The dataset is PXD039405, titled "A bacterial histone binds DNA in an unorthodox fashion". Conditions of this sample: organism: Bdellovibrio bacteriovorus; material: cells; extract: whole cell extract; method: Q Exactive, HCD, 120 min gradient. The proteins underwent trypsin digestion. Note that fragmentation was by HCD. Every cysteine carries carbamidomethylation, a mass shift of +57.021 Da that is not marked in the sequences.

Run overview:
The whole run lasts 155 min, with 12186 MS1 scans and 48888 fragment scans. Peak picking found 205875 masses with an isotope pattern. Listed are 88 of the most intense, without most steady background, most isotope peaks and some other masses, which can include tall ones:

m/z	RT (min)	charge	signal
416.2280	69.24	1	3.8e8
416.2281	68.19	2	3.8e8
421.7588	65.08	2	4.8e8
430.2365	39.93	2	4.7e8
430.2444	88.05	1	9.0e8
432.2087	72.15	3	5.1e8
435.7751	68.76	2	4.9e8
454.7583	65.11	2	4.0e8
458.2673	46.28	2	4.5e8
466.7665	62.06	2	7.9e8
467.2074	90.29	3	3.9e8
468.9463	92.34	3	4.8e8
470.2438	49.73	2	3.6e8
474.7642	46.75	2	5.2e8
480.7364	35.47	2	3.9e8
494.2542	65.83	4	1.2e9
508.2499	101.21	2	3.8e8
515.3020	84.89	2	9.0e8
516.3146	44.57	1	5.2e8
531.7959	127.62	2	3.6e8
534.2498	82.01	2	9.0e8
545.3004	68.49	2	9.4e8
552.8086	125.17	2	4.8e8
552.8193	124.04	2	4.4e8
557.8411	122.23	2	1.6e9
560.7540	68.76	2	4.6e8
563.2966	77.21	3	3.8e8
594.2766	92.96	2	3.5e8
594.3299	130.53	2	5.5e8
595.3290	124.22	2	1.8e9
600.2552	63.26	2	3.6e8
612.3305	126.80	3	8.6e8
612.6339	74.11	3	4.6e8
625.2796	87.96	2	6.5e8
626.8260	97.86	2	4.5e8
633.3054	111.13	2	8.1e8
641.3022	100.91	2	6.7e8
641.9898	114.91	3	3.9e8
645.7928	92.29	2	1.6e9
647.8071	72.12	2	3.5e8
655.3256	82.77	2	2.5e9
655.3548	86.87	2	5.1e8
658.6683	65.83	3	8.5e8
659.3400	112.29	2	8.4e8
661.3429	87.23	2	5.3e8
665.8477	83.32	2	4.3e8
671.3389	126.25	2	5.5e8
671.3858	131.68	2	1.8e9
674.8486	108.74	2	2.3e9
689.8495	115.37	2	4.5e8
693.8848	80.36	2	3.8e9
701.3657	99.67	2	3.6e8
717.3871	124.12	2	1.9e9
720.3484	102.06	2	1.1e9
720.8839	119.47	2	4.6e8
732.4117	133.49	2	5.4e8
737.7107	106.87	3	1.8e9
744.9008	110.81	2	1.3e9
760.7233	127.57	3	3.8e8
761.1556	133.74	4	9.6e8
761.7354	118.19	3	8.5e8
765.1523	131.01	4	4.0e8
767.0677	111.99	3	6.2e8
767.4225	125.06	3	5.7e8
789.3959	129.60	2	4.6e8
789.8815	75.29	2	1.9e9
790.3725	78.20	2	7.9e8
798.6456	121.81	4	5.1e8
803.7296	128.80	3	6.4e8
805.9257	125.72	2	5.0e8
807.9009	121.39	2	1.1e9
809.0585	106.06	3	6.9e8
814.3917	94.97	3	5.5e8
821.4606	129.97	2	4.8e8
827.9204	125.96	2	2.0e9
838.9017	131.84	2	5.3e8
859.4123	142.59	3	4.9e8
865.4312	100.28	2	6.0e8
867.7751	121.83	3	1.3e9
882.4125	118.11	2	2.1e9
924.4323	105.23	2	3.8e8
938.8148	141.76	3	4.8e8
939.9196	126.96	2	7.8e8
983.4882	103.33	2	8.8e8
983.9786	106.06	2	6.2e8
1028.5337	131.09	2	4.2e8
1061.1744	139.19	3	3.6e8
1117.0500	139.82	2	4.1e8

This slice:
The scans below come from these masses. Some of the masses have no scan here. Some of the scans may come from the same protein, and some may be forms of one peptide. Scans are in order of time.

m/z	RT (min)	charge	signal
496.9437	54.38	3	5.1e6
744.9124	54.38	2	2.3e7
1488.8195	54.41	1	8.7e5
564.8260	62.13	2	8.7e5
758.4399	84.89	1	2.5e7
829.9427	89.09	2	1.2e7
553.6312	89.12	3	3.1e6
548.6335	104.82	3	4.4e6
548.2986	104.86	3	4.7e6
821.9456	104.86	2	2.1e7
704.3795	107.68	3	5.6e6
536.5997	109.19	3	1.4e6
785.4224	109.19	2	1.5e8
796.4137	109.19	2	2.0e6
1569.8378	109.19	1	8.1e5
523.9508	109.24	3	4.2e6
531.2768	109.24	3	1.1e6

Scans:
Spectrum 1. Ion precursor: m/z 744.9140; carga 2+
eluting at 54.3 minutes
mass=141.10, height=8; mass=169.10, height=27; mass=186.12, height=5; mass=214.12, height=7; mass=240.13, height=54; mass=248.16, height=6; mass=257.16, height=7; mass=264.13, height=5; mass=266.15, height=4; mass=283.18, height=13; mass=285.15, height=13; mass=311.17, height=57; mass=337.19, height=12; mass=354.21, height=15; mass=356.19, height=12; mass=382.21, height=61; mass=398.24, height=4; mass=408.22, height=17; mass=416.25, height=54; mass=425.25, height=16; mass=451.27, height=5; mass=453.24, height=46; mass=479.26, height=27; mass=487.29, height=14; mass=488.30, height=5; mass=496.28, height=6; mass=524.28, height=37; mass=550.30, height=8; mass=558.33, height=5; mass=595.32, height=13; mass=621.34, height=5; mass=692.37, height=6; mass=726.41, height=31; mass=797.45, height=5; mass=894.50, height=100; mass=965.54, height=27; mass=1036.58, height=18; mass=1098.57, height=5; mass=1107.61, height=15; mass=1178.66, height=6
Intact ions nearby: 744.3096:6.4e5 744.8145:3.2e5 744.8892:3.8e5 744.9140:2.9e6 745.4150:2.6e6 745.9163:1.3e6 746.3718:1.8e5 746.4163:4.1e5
Annotated peaks:
ion	m/z
y10	894.50
b5	382.21
b4	311.17
y4	416.25
b3	240.13
b6	453.24
b7	524.28
y8	726.41
int(AP)	169.10
int(PAPAAA)	479.26
y11	965.54
y12	1036.58
int(PAPAA)	408.22
a6	425.25
a5	354.21
y13	1107.61
y5	487.29
b8	595.32
a4	283.18
int(AAAA)	285.15
int(APAP)	337.19
int(AP-CO)	141.10
int(AAA)	214.12
b9	692.37
a7	496.28
y14	1178.66
y2	248.16
y6	558.33
y9	797.45
y4-H2O	398.24
int(PAP)	266.15
Top hit: AAPAAAAAPAPAAAPATK (0.98)
From: Dihydrolipoamide acetyltransferase component of pyruvate dehydrogenase complex (pdhC, Q6MPR6)

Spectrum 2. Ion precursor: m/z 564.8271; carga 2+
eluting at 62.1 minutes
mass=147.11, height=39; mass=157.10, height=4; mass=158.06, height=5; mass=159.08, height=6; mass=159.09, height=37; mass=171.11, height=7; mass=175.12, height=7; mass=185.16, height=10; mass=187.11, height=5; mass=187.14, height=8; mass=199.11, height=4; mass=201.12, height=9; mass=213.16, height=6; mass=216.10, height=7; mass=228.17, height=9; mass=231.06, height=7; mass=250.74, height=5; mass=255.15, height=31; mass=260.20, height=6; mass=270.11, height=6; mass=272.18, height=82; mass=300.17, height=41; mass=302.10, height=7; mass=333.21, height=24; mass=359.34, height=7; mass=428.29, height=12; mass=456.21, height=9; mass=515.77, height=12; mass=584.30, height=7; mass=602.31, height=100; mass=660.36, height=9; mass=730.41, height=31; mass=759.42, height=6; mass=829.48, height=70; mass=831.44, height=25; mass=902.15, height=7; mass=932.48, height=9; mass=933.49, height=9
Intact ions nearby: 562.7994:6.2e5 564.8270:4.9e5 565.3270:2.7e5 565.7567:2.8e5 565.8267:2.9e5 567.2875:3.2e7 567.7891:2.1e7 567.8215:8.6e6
Annotated peaks:
ion	m/z
y6	602.31
a2	272.18
y8	829.48
b2	300.17
y1	147.11
imm. W	159.09
y7	730.41
y3	333.21
int(LV-CO)	185.16
y2-H2O	228.17
int(PGDSV)	456.21
y6-H2O	584.30
int(LV)	213.16
int(PGD)	270.11
int(SV)	187.11
Top hit: WLVKPGDSVK (0.95)
From: Dihydrolipoamide acetyltransferase component of pyruvate dehydrogenase complex (pdhC, Q6MPR6)

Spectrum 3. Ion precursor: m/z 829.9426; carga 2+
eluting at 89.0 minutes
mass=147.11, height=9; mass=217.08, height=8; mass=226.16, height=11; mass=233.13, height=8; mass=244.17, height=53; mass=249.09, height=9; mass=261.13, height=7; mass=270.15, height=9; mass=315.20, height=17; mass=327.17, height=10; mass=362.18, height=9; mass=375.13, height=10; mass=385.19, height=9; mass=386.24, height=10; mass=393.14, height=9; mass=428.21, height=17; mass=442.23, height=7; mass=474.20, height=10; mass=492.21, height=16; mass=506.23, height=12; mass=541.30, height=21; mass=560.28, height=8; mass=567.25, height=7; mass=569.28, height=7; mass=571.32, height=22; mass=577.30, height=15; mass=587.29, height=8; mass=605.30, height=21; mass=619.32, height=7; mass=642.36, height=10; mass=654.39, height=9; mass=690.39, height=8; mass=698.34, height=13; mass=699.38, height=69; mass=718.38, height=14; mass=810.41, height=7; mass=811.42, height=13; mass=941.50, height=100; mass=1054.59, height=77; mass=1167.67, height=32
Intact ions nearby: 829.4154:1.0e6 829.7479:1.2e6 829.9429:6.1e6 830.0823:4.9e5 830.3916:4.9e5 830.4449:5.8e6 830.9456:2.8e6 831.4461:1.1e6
Annotated peaks:
ion	m/z
y11	941.50
y12	1054.59
y9	699.38
y2	244.17
y13	1167.67
y7	571.32
b6	605.30
b5-CH4SO	428.21
y3	315.20
b5	492.21
a6	577.30
b7	718.38
y2-H2O	226.16
y4	386.24
y8	642.36
b5-H2O	474.20
b4-H2O	327.17
b7-CH4SO	654.39
int(TM[Oxidation]I)	362.18
int(GSTM[Oxidation])	393.14
int(TM[Oxidation])	249.09
y1	147.11
int(M[Oxidation]I-CO)	233.13
b6-H2O	587.29
y10-H2O	810.41
int(M[Oxidation]I)	261.13
Top hit: VGSTM[Oxidation]IILEGAGGAAAPK (0.99)
From: Dihydrolipoamide acetyltransferase component of pyruvate dehydrogenase complex (pdhC, Q6MPR6)

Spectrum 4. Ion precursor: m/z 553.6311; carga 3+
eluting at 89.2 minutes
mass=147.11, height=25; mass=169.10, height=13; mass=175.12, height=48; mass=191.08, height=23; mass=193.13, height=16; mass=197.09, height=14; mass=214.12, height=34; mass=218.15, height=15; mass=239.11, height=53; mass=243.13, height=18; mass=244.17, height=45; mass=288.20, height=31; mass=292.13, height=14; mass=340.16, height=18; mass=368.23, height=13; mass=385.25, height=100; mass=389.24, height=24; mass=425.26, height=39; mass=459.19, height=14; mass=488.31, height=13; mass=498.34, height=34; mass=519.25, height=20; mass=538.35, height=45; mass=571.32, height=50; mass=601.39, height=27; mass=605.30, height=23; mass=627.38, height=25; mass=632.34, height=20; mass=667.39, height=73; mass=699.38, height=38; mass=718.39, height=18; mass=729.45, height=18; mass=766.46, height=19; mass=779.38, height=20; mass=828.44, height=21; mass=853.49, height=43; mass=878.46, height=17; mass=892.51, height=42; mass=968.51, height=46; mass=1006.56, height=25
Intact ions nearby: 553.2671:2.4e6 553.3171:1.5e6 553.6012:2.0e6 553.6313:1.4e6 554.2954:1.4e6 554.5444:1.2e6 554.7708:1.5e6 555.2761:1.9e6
The same neutral mass as scan 3, at another charge and at about the same time. Recurring here: scan 3's b6, b7, y1, y2, y7 and y9.
Annotated peaks:
ion	m/z
y7	571.32
y2	244.17
y9	699.38
y1	147.11
b6	605.30
b7	718.39
y4-H2O	368.23
Top hit: VGSTM[Oxidation]IILEGAGGAAAPK (0.90)
From: Dihydrolipoamide acetyltransferase component of pyruvate dehydrogenase complex (pdhC, Q6MPR6)
Likely interfering peptide: M[Oxidation]ADENLDSVEIHLR/3 at m/z 553.27, with y1 175.12, y2 288.20, y3 425.26, y4 538.35, y5 667.39, y6 766.46, y7 853.49, y8 968.51

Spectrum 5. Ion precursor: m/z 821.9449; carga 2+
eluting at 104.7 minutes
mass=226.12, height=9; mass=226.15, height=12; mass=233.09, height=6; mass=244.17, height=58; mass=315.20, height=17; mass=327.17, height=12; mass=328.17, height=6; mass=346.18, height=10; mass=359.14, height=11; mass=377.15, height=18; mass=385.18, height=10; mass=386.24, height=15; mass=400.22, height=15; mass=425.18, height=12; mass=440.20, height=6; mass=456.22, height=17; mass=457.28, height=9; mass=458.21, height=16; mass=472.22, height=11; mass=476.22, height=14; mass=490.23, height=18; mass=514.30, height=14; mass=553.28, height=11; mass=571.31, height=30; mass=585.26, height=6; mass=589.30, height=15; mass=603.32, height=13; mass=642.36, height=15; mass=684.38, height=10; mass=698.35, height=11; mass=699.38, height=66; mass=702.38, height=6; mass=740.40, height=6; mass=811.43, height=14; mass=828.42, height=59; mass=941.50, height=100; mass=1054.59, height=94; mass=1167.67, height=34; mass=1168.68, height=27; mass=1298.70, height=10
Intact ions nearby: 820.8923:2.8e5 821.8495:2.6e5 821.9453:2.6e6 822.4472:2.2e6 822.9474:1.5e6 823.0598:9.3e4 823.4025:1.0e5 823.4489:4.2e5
Against scan 3, this peptide measures about 16.00 Da lighter. Recurring here: scan 3's y3, y4, y7, y8, y9, y11, y12 and y13. Shifted by that mass: that scan's b5 to 476.22, b6 to 589.30, b7 to 702.38.
Annotated peaks:
ion	m/z
y11	941.50
y12	1054.59
y9	699.38
y10	828.42
y2	244.17
y13	1167.67
y7	571.31
int(GSTM)	377.15
y3	315.20
b5-H2O	458.21
y8	642.36
b6	589.30
y4	386.24
b5	476.22
y6	514.30
y2-H2O	226.15
b4-H2O	327.17
int(TMI)	346.18
b7-H2O	684.38
y14	1298.70
y5	457.28
b3-H2O	226.12
int(TM)	233.09
b7	702.38
Top hit: VGSTMIILEGAGGAAAPK (0.99)
From: Dihydrolipoamide acetyltransferase component of pyruvate dehydrogenase complex (pdhC, Q6MPR6)

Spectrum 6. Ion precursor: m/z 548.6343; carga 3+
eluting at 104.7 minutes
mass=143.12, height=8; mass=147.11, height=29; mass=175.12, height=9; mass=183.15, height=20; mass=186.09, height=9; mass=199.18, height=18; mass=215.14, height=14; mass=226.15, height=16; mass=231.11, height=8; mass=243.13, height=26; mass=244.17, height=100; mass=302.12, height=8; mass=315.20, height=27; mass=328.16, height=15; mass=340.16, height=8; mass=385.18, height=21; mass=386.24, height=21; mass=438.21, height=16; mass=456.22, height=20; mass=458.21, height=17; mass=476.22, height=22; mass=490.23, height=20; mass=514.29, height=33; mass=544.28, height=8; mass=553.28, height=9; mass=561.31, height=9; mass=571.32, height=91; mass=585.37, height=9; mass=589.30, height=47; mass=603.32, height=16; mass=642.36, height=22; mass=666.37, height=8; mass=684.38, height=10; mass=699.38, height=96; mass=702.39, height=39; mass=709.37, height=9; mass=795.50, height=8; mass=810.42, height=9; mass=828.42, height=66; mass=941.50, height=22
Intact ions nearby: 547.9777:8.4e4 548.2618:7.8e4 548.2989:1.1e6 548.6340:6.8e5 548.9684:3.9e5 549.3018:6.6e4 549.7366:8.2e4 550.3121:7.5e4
Annotated peaks:
ion	m/z
y2	244.17
y9	699.38
y7	571.32
y10	828.42
b6	589.30
b7	702.39
y6	514.29
y1	147.11
y3	315.20
int(LE)	243.13
y8	642.36
y11	941.50
b5	476.22
y4	386.24
b5-H2O	458.21
y2-H2O	226.15
int(LE-CO)	215.14
b7-H2O	684.38
y10-H2O	810.42
a6	561.31
int(GAG)	186.09
Top hit: VGSTMIILEGAGGAAAPK at M+1 (0.99)
From: Dihydrolipoamide acetyltransferase component of pyruvate dehydrogenase complex (pdhC, Q6MPR6)

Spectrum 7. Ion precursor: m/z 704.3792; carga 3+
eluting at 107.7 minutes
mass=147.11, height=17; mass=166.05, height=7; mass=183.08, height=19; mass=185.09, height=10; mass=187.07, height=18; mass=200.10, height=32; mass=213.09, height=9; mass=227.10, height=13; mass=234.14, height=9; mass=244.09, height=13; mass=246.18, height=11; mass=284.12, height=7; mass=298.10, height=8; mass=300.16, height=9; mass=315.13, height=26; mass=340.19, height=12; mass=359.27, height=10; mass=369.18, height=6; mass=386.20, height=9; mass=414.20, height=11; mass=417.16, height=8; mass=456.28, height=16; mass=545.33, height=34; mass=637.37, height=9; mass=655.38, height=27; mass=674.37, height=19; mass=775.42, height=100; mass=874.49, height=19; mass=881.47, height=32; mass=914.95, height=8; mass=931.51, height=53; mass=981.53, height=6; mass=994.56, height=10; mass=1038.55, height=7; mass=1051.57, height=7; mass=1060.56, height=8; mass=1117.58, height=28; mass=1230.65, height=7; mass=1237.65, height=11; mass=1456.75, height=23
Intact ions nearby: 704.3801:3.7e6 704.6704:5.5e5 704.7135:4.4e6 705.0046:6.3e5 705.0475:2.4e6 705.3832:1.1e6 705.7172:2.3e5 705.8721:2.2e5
Annotated peaks:
ion	m/z
y7	775.42
y9	931.51
y5	545.33
b2	200.10
b8	881.47
y11	1117.58
b6	655.38
b3	315.13
y14	1456.75
y6	674.37
y8	874.49
b2-NH3	183.08
int(GE)	187.07
y1	147.11
int(DVKL)	456.28
int(QD)	244.09
int(PE)	227.10
int(LPE)	340.19
b4	414.20
b12	1237.65
y2	246.18
y3	359.27
b9	994.56
a4	386.20
int(ELG)	300.16
b6-H2O	637.37
y10	1060.56
int(TEGE)	417.16
b3-NH3	298.10
y12	1230.65
b10	1051.57
Top hit: AQDVKLPELGEGVTEGELVK (0.99)
From: Dihydrolipoamide acetyltransferase component of pyruvate dehydrogenase complex (pdhC, Q6MPR6)

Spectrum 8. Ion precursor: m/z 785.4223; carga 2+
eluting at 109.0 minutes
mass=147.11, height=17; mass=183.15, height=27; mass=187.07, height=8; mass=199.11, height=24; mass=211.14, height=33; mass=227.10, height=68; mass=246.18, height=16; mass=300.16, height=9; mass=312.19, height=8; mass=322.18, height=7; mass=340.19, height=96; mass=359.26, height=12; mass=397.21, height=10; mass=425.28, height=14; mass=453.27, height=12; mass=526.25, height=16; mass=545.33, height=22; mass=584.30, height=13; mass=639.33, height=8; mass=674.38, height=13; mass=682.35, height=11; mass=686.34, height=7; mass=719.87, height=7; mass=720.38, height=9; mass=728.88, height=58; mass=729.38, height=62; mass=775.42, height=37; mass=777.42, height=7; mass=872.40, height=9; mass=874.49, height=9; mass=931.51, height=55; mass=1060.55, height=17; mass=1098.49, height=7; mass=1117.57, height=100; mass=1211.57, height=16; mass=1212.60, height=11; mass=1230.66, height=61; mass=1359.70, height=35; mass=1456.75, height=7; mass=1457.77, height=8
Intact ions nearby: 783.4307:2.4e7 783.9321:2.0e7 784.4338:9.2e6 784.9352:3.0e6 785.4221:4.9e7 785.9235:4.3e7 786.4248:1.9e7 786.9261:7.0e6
Against scan 7, the neutral mass is about 541.29 Da lighter. Recurring here: scan 7's y6, y7, y8, y9, y10, y11, y12 and y14. Shifted by that mass: that scan's b8 to 340.19 (b3 here), b9 to 453.27 (b4 here).
Annotated peaks:
ion	m/z
y11	1117.57
b3	340.19
int(PE)	227.10
y14++ isotope	729.38
y12	1230.66
y14++	728.88
y9	931.51
y7	775.42
y13	1359.70
b2	211.14
a2	183.15
int(PE-CO)	199.11
y5	545.33
y1	147.11
y10	1060.55
int(PELGE)	526.25
b12	1211.57
y2	246.18
a4	425.28
y6	674.38
b4	453.27
y3	359.26
int(PELG)	397.21
y8	874.49
y14-H2O++ isotope	720.38
int(ELG)	300.16
int(GE)	187.07
b6	639.33
a3	312.19
y14	1456.75
y14-H2O++	719.87
b8-H2O	777.42
b3-H2O	322.18
Top hit: LPELGEGVTEGELVK (0.99)
From: Dihydrolipoamide acetyltransferase component of pyruvate dehydrogenase complex (pdhC, Q6MPR6)

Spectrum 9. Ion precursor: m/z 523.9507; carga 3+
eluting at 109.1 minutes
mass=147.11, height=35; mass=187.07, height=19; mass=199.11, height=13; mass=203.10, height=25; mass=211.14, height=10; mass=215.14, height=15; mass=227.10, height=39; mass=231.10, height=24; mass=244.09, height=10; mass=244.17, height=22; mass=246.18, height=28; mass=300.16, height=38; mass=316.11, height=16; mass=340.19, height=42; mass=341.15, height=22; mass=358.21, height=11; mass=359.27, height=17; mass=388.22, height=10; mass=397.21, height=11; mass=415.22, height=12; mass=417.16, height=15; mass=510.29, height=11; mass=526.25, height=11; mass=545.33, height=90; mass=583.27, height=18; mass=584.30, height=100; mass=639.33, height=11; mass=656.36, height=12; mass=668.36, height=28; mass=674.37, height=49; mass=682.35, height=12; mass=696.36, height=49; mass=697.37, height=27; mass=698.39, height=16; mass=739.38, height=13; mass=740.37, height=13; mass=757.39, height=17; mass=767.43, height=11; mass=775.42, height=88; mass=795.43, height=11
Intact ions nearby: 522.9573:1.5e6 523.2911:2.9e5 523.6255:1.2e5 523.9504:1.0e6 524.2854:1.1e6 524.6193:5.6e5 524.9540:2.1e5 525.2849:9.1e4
The same neutral mass as scan 8, in a different charge state and at about the same time. The peaks in common include scan 8's b3, b6, y1, y2, y3, y5, y6 and y7.
Annotated peaks:
ion	m/z
y5	545.33
y7	775.42
y6	674.37
b7	696.36
b3	340.19
int(PE)	227.10
int(ELG)	300.16
y1	147.11
a7	668.36
y2	246.18
int(TE-CO)	203.10
int(TE)	231.10
int(GE)	187.07
int(PELGEG)	583.27
y3	359.27
int(EGE)	316.11
int(TEGE)	417.16
int(PE-CO)	199.11
y6-H2O	656.36
b5	510.29
int(PELGE)	526.25
b6	639.33
b8	795.43
int(PELG)	397.21
a8	767.43
b2	211.14
y7++	388.22
int(GEG)	244.09
Top hit: LPELGEGVTEGELVK (0.99)
From: Dihydrolipoamide acetyltransferase component of pyruvate dehydrogenase complex (pdhC, Q6MPR6)

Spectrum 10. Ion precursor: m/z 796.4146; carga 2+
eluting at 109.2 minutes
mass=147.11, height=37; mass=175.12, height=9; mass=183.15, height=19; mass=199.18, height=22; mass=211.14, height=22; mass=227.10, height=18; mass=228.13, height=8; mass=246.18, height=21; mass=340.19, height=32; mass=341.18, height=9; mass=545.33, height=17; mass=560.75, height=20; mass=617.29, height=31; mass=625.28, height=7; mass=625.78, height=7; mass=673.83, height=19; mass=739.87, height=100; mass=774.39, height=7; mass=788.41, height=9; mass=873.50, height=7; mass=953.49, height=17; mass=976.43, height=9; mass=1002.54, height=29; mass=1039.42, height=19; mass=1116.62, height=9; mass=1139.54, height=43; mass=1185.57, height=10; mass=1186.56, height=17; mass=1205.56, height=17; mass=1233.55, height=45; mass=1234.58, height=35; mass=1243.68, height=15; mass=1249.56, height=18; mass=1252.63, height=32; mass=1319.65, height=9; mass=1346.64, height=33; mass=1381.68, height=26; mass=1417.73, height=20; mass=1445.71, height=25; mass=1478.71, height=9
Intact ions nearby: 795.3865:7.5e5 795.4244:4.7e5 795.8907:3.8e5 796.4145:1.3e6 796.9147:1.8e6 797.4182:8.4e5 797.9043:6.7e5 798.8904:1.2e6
Against scan 9, the neutral mass is about 21.98 Da heavier. The peaks in common include scan 9's b2, b3, y1, y2 and y5.
Annotated peaks:
ion	m/z
y14++	739.87
b12	1233.55
y11	1139.54
y1	147.11
b13	1346.64
b3	340.19
y12	1252.63
y13	1381.68
b14	1445.71
b2	211.14
y2	246.18
a2	183.15
int(PE)	227.10
y5	545.33
y9	953.49
a12	1205.56
y14	1478.71
Top hit: LPELGEGVTEGELVK with a sodium ion in place of a proton (+21.982 Da) (unlocalised) (0.90)
From: Dihydrolipoamide acetyltransferase component of pyruvate dehydrogenase complex (pdhC, Q6MPR6)

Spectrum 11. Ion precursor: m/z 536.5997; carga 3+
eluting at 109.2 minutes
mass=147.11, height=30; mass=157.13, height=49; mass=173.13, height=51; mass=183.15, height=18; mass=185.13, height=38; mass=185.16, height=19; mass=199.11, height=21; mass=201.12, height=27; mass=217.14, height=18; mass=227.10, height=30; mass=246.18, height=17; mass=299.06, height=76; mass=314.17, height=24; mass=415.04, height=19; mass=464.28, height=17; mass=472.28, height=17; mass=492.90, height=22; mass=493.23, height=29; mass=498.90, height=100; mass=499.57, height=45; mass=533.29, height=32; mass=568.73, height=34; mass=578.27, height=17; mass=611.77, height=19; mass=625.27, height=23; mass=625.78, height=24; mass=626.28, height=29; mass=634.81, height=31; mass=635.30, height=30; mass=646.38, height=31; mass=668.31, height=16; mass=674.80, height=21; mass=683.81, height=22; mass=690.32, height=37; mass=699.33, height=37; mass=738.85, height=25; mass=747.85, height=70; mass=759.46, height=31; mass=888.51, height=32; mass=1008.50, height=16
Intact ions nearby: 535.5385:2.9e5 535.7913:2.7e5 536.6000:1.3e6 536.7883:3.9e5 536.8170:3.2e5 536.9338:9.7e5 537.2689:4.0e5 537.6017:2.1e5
Annotated peaks:
ion	m/z
y14+++	498.90
y14++	747.85
y13++	699.33
y13-H2O++	690.32
y12++	634.81
y1	147.11
y14-H2O++	738.85
a2	183.15
y2	246.18
y11++	578.27
Top hit: LPELGEGVTEGELVK + a calcium ion in place of two protons (+37.947 Da) (site open) (0.40) / other (0.60)
From: Dihydrolipoamide acetyltransferase component of pyruvate dehydrogenase complex (pdhC, Q6MPR6), if the peptide is right

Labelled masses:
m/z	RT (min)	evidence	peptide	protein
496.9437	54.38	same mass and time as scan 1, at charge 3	AAPAAAAAPAPAAAPATK	pdhC
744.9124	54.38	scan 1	AAPAAAAAPAPAAAPATK	pdhC
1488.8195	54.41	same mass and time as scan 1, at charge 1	AAPAAAAAPAPAAAPATK	pdhC
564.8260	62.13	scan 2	WLVKPGDSVK	pdhC
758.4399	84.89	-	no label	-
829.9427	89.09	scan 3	VGSTM[Oxidation]IILEGAGGAAAPK	pdhC
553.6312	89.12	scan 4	VGSTM[Oxidation]IILEGAGGAAAPK	pdhC
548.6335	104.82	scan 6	VGSTMIILEGAGGAAAPK at M+1	pdhC
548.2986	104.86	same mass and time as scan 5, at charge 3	VGSTMIILEGAGGAAAPK	pdhC
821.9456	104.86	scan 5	VGSTMIILEGAGGAAAPK	pdhC
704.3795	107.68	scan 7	AQDVKLPELGEGVTEGELVK	pdhC
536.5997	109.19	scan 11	LPELGEGVTEGELVK with a calcium ion in place of two protons (+37.947 Da) (unlocalised) (only a guess)	pdhC, if the peptide is right
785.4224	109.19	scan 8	LPELGEGVTEGELVK	pdhC
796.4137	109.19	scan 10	LPELGEGVTEGELVK plus a sodium ion in place of a proton (+21.982 Da), site not determined	pdhC
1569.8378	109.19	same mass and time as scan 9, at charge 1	LPELGEGVTEGELVK	pdhC
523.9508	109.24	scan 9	LPELGEGVTEGELVK	pdhC
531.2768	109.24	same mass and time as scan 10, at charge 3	LPELGEGVTEGELVK + a sodium ion in place of a proton (+21.982 Da) (site open)	pdhC

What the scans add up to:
- Scans 1, 2, 3, 4, 5, 6, 7, 8, 9 and 10: 5 peptides of Dihydrolipoamide acetyltransferase component of pyruvate dehydrogenase complex (pdhC, Q6MPR6). These scans cover residues 16-30, 119-148 and 186-221 of its 543 residues. Scan 11 may belong here too.